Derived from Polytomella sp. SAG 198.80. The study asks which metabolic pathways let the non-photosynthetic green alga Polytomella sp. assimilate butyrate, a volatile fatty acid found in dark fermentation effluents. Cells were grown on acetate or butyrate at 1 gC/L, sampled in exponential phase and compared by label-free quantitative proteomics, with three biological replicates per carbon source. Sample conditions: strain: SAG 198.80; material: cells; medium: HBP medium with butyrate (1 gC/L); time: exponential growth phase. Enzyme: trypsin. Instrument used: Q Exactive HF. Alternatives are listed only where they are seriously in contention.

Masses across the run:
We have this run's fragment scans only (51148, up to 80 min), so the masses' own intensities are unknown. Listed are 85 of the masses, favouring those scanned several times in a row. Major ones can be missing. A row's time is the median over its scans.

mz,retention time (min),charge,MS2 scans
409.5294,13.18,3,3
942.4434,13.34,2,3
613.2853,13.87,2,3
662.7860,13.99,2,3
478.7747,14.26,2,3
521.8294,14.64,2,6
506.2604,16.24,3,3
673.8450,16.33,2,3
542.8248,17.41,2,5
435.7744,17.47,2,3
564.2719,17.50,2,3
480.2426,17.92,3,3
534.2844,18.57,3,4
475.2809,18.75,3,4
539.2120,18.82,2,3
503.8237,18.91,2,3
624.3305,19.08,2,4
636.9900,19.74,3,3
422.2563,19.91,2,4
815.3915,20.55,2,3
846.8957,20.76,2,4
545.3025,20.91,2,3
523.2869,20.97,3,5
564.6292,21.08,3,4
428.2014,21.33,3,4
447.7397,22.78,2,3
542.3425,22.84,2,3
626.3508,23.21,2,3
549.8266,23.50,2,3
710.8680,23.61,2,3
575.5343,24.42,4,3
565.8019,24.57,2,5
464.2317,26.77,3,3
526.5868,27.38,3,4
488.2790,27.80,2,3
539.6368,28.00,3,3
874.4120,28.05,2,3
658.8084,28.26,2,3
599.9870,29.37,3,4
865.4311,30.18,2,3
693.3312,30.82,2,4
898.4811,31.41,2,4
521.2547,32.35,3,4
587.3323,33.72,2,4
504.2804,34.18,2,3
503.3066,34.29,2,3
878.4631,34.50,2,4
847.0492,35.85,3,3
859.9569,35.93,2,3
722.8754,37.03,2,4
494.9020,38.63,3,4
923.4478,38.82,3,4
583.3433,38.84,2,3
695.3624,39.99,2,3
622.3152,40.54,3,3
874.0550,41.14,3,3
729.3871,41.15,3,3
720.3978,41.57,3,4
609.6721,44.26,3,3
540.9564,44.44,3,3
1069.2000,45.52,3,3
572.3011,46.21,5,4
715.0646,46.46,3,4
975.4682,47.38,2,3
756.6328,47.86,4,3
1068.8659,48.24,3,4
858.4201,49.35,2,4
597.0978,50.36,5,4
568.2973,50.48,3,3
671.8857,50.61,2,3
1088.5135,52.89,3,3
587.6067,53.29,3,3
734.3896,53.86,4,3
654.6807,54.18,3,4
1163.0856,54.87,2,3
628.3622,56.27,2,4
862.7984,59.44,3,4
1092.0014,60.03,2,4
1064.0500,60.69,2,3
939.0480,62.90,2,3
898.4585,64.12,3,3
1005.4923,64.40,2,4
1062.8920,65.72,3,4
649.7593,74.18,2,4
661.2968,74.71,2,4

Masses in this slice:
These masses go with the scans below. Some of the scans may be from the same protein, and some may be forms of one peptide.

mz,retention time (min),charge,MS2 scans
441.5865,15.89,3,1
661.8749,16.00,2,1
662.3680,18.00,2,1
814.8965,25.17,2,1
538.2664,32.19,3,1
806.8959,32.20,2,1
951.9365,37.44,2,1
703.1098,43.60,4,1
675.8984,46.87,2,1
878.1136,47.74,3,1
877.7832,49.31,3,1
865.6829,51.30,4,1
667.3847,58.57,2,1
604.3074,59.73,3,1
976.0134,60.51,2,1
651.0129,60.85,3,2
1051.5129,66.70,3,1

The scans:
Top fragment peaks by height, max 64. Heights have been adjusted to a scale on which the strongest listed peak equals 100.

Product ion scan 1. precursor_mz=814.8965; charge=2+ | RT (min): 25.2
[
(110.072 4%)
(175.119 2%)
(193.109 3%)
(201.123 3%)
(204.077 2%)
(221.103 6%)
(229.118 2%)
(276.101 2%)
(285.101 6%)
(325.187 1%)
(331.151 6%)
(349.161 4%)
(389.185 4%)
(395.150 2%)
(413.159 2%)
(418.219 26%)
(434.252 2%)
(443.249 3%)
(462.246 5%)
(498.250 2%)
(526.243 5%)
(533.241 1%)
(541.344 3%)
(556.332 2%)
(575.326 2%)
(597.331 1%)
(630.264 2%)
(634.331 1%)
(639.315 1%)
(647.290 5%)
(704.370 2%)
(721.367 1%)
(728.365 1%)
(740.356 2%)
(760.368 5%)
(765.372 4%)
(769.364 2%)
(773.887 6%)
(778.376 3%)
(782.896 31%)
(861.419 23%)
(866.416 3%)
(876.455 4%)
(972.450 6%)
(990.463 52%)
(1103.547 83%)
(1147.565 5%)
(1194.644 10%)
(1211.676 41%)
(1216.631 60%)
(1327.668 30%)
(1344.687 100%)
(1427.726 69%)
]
First choice: HM[Oxidation]QIIETINDGWR (prob. 99%)
Fragment matches:
175.12 y1
418.22 y3
533.24 y4
647.29 y5
760.37 y6
861.42 y7
990.46 y8
1103.55 y9
1216.63 y10
1344.69 y11
285.10 b2
413.16 b3
526.24 b4
630.26 y5-17
972.45 y8-18
1327.67 y11-17
1427.73 y12-64
221.10 b2-64
349.16 b3-64
395.15 b3-18
462.25 b4-64
575.33 b5-64
704.37 b6-64
1147.57 b10-64
498.25 a4
782.90 precursor-64(2+)
276.10 int M[Oxidation]Q
389.19 int M[Oxidation]QI
110.07 Imm-H

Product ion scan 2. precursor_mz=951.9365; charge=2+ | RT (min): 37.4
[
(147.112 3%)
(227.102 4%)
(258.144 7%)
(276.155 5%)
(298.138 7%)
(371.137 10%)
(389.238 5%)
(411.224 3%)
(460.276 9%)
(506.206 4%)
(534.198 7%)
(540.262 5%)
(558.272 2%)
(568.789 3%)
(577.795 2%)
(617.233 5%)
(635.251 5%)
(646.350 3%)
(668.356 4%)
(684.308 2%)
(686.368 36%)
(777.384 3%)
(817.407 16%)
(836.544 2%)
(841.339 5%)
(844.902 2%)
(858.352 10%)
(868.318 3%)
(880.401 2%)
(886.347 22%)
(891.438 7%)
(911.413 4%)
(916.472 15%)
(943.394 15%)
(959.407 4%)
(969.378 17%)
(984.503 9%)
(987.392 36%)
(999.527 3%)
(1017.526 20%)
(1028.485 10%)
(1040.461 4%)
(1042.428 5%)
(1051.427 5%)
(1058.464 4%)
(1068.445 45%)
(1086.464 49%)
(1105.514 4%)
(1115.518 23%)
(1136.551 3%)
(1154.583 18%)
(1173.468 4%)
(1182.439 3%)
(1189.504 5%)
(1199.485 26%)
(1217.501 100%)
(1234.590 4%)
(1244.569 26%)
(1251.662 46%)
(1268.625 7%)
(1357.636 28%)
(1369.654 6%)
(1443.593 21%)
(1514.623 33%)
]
First choice: C[Pyro-carbamidomethyl]LNYTNHTVMPEALEK (prob. 70%)
Fragment matches:
147.11 y1
276.16 y2
389.24 y3
460.28 y4
686.37 y6
817.41 y7
916.47 y8
1017.53 y9
1154.58 y10
577.80 y10(2+)
1268.63 y11
371.14 b3
534.20 b4
635.25 b5
886.35 b7
987.39 b8
1086.46 b9
1217.50 b10
1443.59 b12
1514.62 b13
258.14 y2-18
668.36 y6-18
568.79 y10-18(2+)
617.23 b5-18
969.38 b8-18
1068.45 b9-18
1199.49 b10-18
506.21 a4
858.35 a7
1058.46 a9
1189.50 a10
227.10 int PE
298.14 int PEA
411.22 int PEAL
540.26 int PEALE

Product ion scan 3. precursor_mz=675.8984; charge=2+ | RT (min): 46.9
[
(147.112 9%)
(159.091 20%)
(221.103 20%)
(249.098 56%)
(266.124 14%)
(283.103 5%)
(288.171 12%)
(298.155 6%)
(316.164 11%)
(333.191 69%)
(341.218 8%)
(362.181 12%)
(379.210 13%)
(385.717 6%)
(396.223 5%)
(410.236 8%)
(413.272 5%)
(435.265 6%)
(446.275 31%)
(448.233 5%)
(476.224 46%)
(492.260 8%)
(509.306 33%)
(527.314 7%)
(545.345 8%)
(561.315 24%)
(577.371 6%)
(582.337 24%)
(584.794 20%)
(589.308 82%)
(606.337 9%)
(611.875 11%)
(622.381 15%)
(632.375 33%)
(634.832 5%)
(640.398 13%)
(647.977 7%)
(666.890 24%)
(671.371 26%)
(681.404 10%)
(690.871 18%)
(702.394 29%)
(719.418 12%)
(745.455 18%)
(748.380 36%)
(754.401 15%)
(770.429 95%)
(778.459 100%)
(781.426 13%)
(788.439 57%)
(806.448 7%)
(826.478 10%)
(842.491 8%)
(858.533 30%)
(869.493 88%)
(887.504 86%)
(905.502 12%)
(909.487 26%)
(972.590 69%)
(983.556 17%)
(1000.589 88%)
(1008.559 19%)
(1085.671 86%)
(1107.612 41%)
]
First choice: QHLNLLSVIWK (prob. 99%)
Fragment matches:
147.11 y1
333.19 y2
446.28 y3
545.35 y4
632.38 y5
745.46 y6
858.53 y7
972.59 y8
1085.67 y9
611.88 y10(2+)
266.12 b2
379.21 b3
606.34 b5
719.42 b6
806.45 b7
905.50 b8
316.16 y2-17
249.10 b2-17
362.18 b3-17
476.22 b4-17
589.31 b5-17
702.39 b6-17
788.44 b7-18
887.50 b8-18
1000.59 b9-18
778.46 a7
666.89 precursor-18(2+)
341.22 int LNL
413.27 int LLSV
159.09 Imm-W

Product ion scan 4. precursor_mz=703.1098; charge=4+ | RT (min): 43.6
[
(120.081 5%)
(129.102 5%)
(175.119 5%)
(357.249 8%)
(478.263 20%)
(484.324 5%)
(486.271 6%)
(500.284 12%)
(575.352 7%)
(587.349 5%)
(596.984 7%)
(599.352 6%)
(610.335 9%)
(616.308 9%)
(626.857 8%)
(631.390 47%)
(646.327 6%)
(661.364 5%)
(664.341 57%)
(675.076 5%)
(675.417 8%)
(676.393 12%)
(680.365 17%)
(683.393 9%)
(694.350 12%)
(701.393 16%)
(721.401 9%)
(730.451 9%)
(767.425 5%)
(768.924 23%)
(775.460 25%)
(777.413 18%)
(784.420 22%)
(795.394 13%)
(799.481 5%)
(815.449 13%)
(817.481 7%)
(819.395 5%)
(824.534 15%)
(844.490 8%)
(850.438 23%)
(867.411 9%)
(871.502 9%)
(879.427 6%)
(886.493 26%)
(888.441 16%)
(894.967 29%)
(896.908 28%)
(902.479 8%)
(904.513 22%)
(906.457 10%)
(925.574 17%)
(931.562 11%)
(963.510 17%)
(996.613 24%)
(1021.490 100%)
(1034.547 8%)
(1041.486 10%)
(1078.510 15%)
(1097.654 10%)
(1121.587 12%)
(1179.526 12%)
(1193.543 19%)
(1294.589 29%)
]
First choice: RIITFVSSIGNVINHDPETNEYLR with a sodium ion in place of a proton (+21.982 Da); the site is not settled (prob. 40%)
Fragment matches:
175.12 y1
694.35 y5
795.39 y6
1021.49 y8
896.91 y15(2+)
484.32 b4
631.39 b5
730.45 b6
817.48 b7
904.51 b8
894.97 b16(2+)
596.98 b16(3+)
799.48 b7-18
120.08 Imm-F

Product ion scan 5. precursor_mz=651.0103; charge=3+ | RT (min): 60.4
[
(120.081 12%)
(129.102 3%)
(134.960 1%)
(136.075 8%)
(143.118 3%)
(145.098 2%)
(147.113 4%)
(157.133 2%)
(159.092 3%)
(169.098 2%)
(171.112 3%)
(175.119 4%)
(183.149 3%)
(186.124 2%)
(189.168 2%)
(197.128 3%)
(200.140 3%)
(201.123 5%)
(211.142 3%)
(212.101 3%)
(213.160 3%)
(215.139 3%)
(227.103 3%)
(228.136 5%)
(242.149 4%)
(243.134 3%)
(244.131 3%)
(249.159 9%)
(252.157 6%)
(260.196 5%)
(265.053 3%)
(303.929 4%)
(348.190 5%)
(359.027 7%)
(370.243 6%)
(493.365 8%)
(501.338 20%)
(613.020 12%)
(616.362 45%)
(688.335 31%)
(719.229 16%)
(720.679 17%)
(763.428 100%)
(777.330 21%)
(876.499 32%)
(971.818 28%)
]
First choice: LYGDDVNLNALFDIQIK (prob. 90%)
Fragment matches:
147.11 y1
260.20 y2
501.34 y4
616.36 y5
763.43 y6
876.50 y7
777.33 b7
129.10 y1-18
370.24 y3-18
249.16 a2
242.15 int IQ
120.08 Imm-F
136.08 Imm-Y

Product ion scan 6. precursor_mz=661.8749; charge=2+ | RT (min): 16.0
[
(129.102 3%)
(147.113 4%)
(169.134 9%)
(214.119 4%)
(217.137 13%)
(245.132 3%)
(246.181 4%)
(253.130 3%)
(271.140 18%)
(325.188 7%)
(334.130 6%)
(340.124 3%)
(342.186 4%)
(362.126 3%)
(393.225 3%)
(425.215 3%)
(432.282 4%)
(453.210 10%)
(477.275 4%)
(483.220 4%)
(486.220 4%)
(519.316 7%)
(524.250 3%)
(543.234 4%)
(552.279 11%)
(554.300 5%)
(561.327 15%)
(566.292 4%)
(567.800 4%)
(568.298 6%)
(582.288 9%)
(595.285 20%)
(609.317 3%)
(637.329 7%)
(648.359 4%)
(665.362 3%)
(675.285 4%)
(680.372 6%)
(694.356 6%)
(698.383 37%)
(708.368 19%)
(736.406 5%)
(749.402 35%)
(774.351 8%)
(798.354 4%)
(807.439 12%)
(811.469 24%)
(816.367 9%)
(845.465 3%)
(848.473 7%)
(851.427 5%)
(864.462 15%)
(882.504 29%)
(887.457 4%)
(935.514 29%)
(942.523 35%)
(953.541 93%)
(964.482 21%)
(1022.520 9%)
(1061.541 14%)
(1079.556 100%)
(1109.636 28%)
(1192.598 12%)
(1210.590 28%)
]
First choice: VNGVAAIHSDIVK (prob. 99%)
Fragment matches:
147.11 y1
246.18 y2
561.33 y5
698.38 y6
811.47 y7
882.50 y8
953.54 y9
477.28 y9(2+)
1109.64 y11
214.12 b2
271.14 b3
964.48 b10
129.10 y1-18
680.37 y6-18
253.13 b3-18
340.12 int HSD
393.23 int AAIH
453.21 int IHSD

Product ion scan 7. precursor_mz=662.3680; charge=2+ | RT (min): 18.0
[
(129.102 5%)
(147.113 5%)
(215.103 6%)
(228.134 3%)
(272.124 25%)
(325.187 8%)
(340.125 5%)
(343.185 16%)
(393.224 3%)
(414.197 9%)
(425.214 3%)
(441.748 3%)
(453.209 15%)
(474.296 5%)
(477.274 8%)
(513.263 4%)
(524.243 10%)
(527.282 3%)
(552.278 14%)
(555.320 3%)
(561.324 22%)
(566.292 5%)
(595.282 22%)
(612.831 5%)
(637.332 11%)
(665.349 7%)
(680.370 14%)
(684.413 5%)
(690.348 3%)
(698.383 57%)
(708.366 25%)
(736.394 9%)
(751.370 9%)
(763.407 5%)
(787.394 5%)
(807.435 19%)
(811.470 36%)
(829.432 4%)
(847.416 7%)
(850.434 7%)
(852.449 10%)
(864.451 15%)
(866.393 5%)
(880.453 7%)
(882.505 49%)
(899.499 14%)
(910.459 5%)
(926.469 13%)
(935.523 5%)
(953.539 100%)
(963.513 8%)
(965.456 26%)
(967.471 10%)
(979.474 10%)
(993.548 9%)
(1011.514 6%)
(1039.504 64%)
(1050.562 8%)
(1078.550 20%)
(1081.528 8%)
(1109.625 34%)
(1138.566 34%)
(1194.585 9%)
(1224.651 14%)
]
Against scan 6, the neutral mass is about 0.99 Da heavier. Shared peaks include scan 6's y1, y5, y6, y7, y8, y9, y9(2+) and y11. Moved by the same mass: that scan's b2 to 215.10, b3 to 272.12, b10 to 965.46.
First choice: VN[Deamidated]GVAAIHSDIVK (prob. 99%)
Fragment matches:
147.11 y1
474.30 y4
561.32 y5
698.38 y6
811.47 y7
882.51 y8
953.54 y9
477.27 y9(2+)
1109.63 y11
555.32 y11(2+)
1224.65 y12
612.83 y12(2+)
215.10 b2
272.12 b3
513.26 b6
763.41 b8
850.43 b9
965.46 b10
1078.55 b11
129.10 y1-18
680.37 y6-18
935.52 y9-18
1050.56 a11
228.13 int GVA
340.13 int HSD
393.22 int AAIH
453.21 int IHSD

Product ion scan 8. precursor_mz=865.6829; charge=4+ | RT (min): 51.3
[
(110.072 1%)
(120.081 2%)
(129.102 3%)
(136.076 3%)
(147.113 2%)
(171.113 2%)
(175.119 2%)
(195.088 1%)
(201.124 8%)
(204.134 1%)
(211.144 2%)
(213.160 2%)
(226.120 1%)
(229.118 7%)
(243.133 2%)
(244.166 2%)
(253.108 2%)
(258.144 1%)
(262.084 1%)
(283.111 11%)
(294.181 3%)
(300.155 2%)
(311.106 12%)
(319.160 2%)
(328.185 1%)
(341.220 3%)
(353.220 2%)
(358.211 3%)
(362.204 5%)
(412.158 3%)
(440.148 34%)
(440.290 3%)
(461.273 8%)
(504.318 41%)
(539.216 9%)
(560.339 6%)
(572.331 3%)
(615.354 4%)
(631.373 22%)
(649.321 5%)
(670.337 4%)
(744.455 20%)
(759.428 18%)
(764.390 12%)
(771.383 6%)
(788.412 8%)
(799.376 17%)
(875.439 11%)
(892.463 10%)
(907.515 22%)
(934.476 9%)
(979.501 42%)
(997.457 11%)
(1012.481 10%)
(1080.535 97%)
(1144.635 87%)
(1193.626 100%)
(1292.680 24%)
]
First choice: VEAM[Oxidation]SIIHPNPWNKDEMLVNM[Oxidation]AYLAVVGGTK (prob. 35%); or VEAM[Oxidation]SIIHPNPWNKDEM[Oxidation]LVNMAYLAVVGGTK (prob. 30%); or VEAMSIIHPNPWNKDEM[Oxidation]LVNM[Oxidation]AYLAVVGGTK (prob. 25%)
Fragment matches under the best match:
147.11 y1
362.20 y4
461.27 y5
560.34 y6
631.37 y7
744.46 y8
907.52 y9
229.12 b2
300.16 b3
129.10 y1-18
201.12 a2
110.07 Imm-H
136.08 Imm-Y

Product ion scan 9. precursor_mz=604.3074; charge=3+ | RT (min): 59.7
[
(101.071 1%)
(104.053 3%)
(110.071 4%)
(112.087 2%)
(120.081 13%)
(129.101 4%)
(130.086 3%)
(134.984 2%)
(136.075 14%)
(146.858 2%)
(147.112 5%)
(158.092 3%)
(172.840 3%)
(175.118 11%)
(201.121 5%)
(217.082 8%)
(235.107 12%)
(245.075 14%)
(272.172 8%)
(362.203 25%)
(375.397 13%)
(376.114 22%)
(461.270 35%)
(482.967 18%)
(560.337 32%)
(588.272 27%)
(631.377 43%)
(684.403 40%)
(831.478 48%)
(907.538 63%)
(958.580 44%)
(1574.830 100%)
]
First choice: DEMLVNMAYLAVVGGTK (prob. 99%)
Fragment matches:
147.11 y1
362.20 y4
461.27 y5
560.34 y6
631.38 y7
245.08 b2
376.11 b3
588.27 b5
129.10 y1-18
130.09 y1-17
217.08 a2
235.11 int AY
104.05 Imm-M
136.08 Imm-Y

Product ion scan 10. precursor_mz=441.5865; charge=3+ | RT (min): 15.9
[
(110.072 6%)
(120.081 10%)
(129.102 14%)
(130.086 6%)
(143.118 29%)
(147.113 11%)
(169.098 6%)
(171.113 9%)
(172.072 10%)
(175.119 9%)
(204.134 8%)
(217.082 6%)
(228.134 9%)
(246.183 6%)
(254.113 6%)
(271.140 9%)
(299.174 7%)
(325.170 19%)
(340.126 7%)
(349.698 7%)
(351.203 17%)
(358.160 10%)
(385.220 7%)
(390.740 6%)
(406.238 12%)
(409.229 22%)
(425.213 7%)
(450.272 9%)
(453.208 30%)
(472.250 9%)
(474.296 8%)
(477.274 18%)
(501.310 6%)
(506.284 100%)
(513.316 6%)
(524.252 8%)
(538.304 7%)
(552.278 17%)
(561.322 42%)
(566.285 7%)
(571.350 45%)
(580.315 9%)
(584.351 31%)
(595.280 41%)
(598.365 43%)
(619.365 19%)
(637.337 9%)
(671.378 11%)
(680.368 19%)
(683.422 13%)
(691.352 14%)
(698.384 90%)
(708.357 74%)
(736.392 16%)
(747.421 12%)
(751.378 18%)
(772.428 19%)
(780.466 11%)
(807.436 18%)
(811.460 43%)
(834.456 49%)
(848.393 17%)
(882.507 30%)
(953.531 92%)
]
Same neutral mass as scan 6, at another charge and at about the same time. The peaks in common include scan 6's y1, y2, y5, y6, y7, y8, y9 and y9(2+).
First choice: VNGVAAIHSDIVK (prob. 99%)
Fragment matches:
147.11 y1
246.18 y2
474.30 y4
561.32 y5
698.38 y6
349.70 y6(2+)
811.46 y7
406.24 y7(2+)
882.51 y8
953.53 y9
477.27 y9(2+)
271.14 b3
129.10 y1-18
130.09 y1-17
680.37 y6-18
254.11 b3-17
580.32 b12-17(2+)
228.13 int GVA
299.17 int GVAA
340.13 int HSD
453.21 int IHSD
110.07 Imm-H

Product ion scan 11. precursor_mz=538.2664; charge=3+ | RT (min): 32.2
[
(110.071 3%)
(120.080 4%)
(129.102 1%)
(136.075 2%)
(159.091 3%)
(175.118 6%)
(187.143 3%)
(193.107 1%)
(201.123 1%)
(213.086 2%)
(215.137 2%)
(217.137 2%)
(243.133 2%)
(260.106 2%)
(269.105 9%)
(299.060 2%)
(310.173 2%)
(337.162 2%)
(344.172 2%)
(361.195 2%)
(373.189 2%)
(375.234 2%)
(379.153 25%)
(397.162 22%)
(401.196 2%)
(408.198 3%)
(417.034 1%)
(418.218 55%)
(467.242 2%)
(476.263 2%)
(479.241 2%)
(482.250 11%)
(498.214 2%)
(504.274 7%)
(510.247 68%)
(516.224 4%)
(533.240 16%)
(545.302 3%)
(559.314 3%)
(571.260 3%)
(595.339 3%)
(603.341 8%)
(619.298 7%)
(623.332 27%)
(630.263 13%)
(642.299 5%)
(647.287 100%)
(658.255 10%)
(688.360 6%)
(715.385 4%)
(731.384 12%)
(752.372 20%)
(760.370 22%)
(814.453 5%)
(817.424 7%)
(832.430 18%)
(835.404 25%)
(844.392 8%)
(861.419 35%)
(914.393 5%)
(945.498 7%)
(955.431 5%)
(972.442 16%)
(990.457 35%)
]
Compared with scan 1, this peptide measures about 16.00 Da lighter. Shared peaks include scan 1's y1, y3, y4, y5, y6, y7 and y8. Shifted by that mass: scan 1's b2 to 269.11, b3 to 397.16, b4 to 510.25.
First choice: HMQIIETINDGWR (prob. 99%)
Fragment matches:
175.12 y1
361.20 y2
418.22 y3
533.24 y4
647.29 y5
760.37 y6
861.42 y7
990.46 y8
269.11 b2
397.16 b3
510.25 b4
623.33 b5
752.37 b6
344.17 y2-17
401.20 y3-17
630.26 y5-17
844.39 y7-17
972.44 y8-18
379.15 b3-18
835.40 b7-18
482.25 a4
595.34 a5
187.14 int TI-28
215.14 int TI
243.13 int IE
260.11 int MQ
373.19 int MQI
110.07 Imm-H
159.09 Imm-W

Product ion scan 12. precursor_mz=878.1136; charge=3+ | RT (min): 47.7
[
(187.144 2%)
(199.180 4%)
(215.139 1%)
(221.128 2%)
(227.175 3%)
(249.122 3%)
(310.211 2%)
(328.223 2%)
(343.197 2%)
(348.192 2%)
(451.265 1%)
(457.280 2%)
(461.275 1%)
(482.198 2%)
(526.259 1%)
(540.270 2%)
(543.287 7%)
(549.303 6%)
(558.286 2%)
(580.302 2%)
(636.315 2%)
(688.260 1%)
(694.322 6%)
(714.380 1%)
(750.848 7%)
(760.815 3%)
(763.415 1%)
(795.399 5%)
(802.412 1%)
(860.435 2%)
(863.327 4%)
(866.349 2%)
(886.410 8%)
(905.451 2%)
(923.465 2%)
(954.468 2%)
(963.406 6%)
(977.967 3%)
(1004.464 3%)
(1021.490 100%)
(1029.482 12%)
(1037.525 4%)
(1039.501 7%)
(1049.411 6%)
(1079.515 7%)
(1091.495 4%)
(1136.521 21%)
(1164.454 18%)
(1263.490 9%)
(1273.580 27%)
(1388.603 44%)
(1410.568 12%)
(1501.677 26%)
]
First choice: IITFVSSIGNVIN[Deamidated]HDPETNEYLR (prob. 65%); or IITFVSSIGN[Deamidated]VINHDPETNEYLR (prob. 30%)
Fragment matches under the best match:
451.27 y3
580.30 y4
795.40 y6
1021.49 y8
1136.52 y9
1273.58 y10
1388.60 y11
1501.68 y12
886.41 y15(2+)
1079.52 y19(2+)
227.18 b2
328.22 b3
1004.46 y8-17
977.97 y17-17(2+)
310.21 b3-18
457.28 b4-18
199.18 a2
187.14 int IT-28
215.14 int IT
221.13 int TF-28
249.12 int TF
348.19 int TFV
461.28 int ITFV

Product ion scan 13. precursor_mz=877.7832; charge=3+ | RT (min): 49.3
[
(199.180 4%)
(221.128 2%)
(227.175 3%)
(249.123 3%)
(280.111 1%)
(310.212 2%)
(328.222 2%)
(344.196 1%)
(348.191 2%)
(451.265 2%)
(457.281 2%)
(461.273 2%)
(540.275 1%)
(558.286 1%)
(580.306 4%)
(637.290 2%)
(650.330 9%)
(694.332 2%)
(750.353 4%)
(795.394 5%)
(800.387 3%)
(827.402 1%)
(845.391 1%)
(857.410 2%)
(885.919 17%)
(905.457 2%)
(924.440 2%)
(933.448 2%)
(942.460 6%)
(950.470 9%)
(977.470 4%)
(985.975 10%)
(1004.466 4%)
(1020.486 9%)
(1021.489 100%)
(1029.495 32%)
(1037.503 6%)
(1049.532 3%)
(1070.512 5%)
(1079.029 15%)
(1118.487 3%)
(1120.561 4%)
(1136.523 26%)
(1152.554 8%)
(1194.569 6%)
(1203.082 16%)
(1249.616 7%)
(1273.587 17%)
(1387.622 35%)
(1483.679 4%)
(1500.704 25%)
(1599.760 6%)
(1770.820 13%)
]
First choice: IITFVSSIGNVINHDPETNEYLR (prob. 99%)
Fragment matches:
451.27 y3
580.31 y4
795.39 y6
924.44 y7
1021.49 y8
1136.52 y9
1273.59 y10
637.29 y10(2+)
1387.62 y11
1500.70 y12
1599.76 y13
800.39 y13(2+)
857.41 y14(2+)
1770.82 y15
885.92 y15(2+)
942.46 y16(2+)
985.98 y17(2+)
1029.50 y18(2+)
1079.03 y19(2+)
1152.55 y20(2+)
1203.08 y21(2+)
227.18 b2
328.22 b3
1004.47 y8-17
1483.68 y12-17
933.45 y16-18(2+)
977.47 y17-17(2+)
1020.49 y18-18(2+)
1070.51 y19-17(2+)
1194.57 y21-17(2+)
310.21 b3-18
457.28 b4-18
199.18 a2
221.13 int TF-28
249.12 int TF
348.19 int TFV
461.27 int ITFV

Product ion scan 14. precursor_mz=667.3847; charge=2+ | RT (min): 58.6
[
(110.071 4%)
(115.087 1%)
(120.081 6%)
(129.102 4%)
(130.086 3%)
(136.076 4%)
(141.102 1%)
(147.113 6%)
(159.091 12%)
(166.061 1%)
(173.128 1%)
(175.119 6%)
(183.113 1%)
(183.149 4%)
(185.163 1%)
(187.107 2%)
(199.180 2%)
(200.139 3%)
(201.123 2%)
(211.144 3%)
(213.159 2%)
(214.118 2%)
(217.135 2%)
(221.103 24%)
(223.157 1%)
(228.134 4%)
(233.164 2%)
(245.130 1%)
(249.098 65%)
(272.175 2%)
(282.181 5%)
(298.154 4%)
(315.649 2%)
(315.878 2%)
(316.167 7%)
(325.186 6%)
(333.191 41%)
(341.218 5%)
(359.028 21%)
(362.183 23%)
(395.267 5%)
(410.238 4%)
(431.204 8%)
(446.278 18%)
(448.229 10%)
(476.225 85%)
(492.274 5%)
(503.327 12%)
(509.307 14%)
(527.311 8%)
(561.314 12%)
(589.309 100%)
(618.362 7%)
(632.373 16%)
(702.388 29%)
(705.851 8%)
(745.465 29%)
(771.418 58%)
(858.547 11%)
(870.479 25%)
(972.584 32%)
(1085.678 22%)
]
Against scan 3, the neutral mass is about 17.03 Da lighter. The peaks in common include that scan's y1, y2, y3, y5, y6, y7, y8 and y9. Moved by the same mass: scan 3's b2 to 249.10, b3 to 362.18, b5 to 589.31, b6 to 702.39.
First choice: [Gln->pyro-Glu]-QHLNLLSVIWK (prob. 99%)
Fragment matches:
147.11 y1
333.19 y2
446.28 y3
632.37 y5
745.47 y6
858.55 y7
972.58 y8
1085.68 y9
249.10 b2
362.18 b3
476.23 b4
589.31 b5
702.39 b6
129.10 y1-18
130.09 y1-17
316.17 y2-17
771.42 b7-18
870.48 b8-18
221.10 a2
448.23 a4
561.31 a5
173.13 int LS-28
183.11 int LS-18
185.16 int VI-28
187.11 int SV
200.14 int LN-28
201.12 int LS
213.16 int VI
228.13 int LN
341.22 int LNL
110.07 Imm-H
159.09 Imm-W

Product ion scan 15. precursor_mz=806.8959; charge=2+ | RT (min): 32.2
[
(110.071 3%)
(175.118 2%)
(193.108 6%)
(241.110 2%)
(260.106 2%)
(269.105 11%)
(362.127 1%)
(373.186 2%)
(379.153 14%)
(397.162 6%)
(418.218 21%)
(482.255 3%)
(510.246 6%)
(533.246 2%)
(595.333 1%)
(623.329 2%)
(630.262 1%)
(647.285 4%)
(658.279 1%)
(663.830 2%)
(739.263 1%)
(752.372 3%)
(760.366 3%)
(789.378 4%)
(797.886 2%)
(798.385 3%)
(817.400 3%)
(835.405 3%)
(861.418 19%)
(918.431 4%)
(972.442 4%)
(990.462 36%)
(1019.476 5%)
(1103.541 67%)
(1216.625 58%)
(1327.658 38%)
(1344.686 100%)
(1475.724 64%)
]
The same neutral mass as scan 11, in a different charge state and at about the same time. Shared peaks include scan 11's b6, y1, y3, y4, y5, y6, y7 and y8.
First choice: HMQIIETINDGWR (prob. 99%)
Fragment matches:
175.12 y1
418.22 y3
533.25 y4
647.29 y5
760.37 y6
861.42 y7
990.46 y8
1103.54 y9
1216.63 y10
1344.69 y11
1475.72 y12
269.11 b2
397.16 b3
510.25 b4
623.33 b5
752.37 b6
630.26 y5-17
972.44 y8-18
1327.66 y11-17
379.15 b3-18
835.41 b7-18
241.11 a2
482.26 a4
595.33 a5
797.89 precursor-18(2+)
798.39 precursor-17(2+)
260.11 int MQ
373.19 int MQI
110.07 Imm-H

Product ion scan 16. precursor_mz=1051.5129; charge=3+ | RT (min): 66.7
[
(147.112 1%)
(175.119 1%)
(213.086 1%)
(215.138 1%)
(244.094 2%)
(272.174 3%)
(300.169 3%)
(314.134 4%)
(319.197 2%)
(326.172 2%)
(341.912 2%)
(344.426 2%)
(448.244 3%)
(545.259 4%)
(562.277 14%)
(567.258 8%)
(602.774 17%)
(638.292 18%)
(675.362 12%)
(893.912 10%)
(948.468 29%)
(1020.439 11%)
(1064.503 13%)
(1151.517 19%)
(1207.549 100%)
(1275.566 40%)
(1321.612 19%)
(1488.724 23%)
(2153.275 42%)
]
First choice: WLAYC[Carbamidomethyl]NPDLAALITETLGSDSWINETAK (prob. 90%)
Fragment matches:
147.11 y1
319.20 y3
448.24 y4
562.28 y5
675.36 y6
948.47 y8
1207.55 y11
300.17 b2
1020.44 b8
1275.57 b11
545.26 y5-17
567.26 y10-17(2+)
272.17 a2
213.09 int PD
215.14 int IT
244.09 int NE

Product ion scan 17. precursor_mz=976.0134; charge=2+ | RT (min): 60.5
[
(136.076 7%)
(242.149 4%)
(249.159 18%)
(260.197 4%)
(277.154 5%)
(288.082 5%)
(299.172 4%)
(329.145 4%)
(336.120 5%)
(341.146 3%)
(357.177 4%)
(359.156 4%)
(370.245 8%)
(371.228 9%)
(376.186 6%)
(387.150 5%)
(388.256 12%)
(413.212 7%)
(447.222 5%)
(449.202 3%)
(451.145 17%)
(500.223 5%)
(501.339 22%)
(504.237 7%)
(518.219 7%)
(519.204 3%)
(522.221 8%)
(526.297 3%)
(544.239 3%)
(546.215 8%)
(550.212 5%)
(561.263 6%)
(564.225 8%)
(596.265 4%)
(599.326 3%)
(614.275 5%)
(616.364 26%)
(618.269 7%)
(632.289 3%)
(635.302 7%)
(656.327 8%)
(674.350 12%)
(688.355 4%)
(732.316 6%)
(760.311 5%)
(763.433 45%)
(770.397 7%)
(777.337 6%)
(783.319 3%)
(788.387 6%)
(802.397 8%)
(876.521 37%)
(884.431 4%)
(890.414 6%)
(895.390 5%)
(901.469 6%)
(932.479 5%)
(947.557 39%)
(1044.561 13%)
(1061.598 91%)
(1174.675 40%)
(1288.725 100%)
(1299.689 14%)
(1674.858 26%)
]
Same neutral mass as scan 5, in a different charge state and at about the same time. The peaks in common include that scan's b7, y2, y4, y5 and y6.
First choice: LYGDDVNLNALFDIQIK (prob. 99%)
Fragment matches:
260.20 y2
388.26 y3
501.34 y4
616.36 y5
763.43 y6
876.52 y7
947.56 y8
1061.60 y9
1174.68 y10
1288.73 y11
1674.86 y15
277.15 b2
449.20 b4
564.23 b5
777.34 b7
890.41 b8
370.25 y3-18
371.23 y3-17
1044.56 y9-17
546.22 b5-18
760.31 b7-17
249.16 a2
242.15 int IQ
288.08 int GDD
299.17 int LNA
329.15 int DVN
336.12 int YGD
357.18 int DIQ
376.19 int LFD
387.15 int GDDV
413.21 int NLNA
447.22 int ALFD
451.15 int YGDD
136.08 Imm-Y

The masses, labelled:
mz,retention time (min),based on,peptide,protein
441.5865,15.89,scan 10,VNGVAAIHSDIVK,"Alpha-1,4 glucan phosphorylase (A0A7S0V133)"
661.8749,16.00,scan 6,VNGVAAIHSDIVK,"Alpha-1,4 glucan phosphorylase (A0A7S0V133)"
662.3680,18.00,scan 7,VN[Deamidated]GVAAIHSDIVK,"Alpha-1,4 glucan phosphorylase (A0A7S0V133)"
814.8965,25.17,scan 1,HM[Oxidation]QIIETINDGWR,"Alpha-1,4 glucan phosphorylase (A0A7S0V133)"
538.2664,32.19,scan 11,HMQIIETINDGWR,"Alpha-1,4 glucan phosphorylase (A0A7S0V133)"
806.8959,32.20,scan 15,HMQIIETINDGWR,"Alpha-1,4 glucan phosphorylase (A0A7S0V133)"
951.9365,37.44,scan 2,C[Pyro-carbamidomethyl]LNYTNHTVMPEALEK (uncertain),"Alpha-1,4 glucan phosphorylase (A0A7S0V133), if the peptide is right"
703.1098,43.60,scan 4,"RIITFVSSIGNVINHDPETNEYLR plus a sodium ion in place of a proton (+21.982 Da), site not determined (only a guess)","Alpha-1,4 glucan phosphorylase (A0A7S0V133), if the peptide is right"
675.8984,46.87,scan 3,QHLNLLSVIWK,"Alpha-1,4 glucan phosphorylase (A0A7S0V133)"
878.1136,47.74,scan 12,IITFVSSIGNVIN[Deamidated]HDPETNEYLR (site uncertain),"Alpha-1,4 glucan phosphorylase (A0A7S0V133)"
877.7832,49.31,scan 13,IITFVSSIGNVINHDPETNEYLR,"Alpha-1,4 glucan phosphorylase (A0A7S0V133)"
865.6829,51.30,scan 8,VEAM[Oxidation]SIIHPNPWNKDEMLVNM[Oxidation]AYLAVVGGTK (site uncertain),"Alpha-1,4 glucan phosphorylase (A0A7S0V133)"
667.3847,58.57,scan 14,[Gln->pyro-Glu]-QHLNLLSVIWK,"Alpha-1,4 glucan phosphorylase (A0A7S0V133)"
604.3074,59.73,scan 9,DEMLVNMAYLAVVGGTK,"Alpha-1,4 glucan phosphorylase (A0A7S0V133)"
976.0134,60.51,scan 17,LYGDDVNLNALFDIQIK,"Alpha-1,4 glucan phosphorylase (A0A7S0V133)"
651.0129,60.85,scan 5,LYGDDVNLNALFDIQIK,"Alpha-1,4 glucan phosphorylase (A0A7S0V133)"
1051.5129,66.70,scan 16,WLAYC[Carbamidomethyl]NPDLAALITETLGSDSWINETAK,"Alpha-1,4 glucan phosphorylase (A0A7S0V133)"

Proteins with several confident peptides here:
- Scans 1, 3, 5, 6, 7, 8, 9, 10, 11, 12, 13, 14, 15, 16 and 17: 8 peptides of Alpha-1,4 glucan phosphorylase (PPAR00522_LOCUS10682, A0A7S0V133, Polytomella parva). These scans cover residues 432-444, 464-507, 534-561, 596-612, 620-630 and 666-688 of its 879 residues. Scans 2 and 4 may belong here too.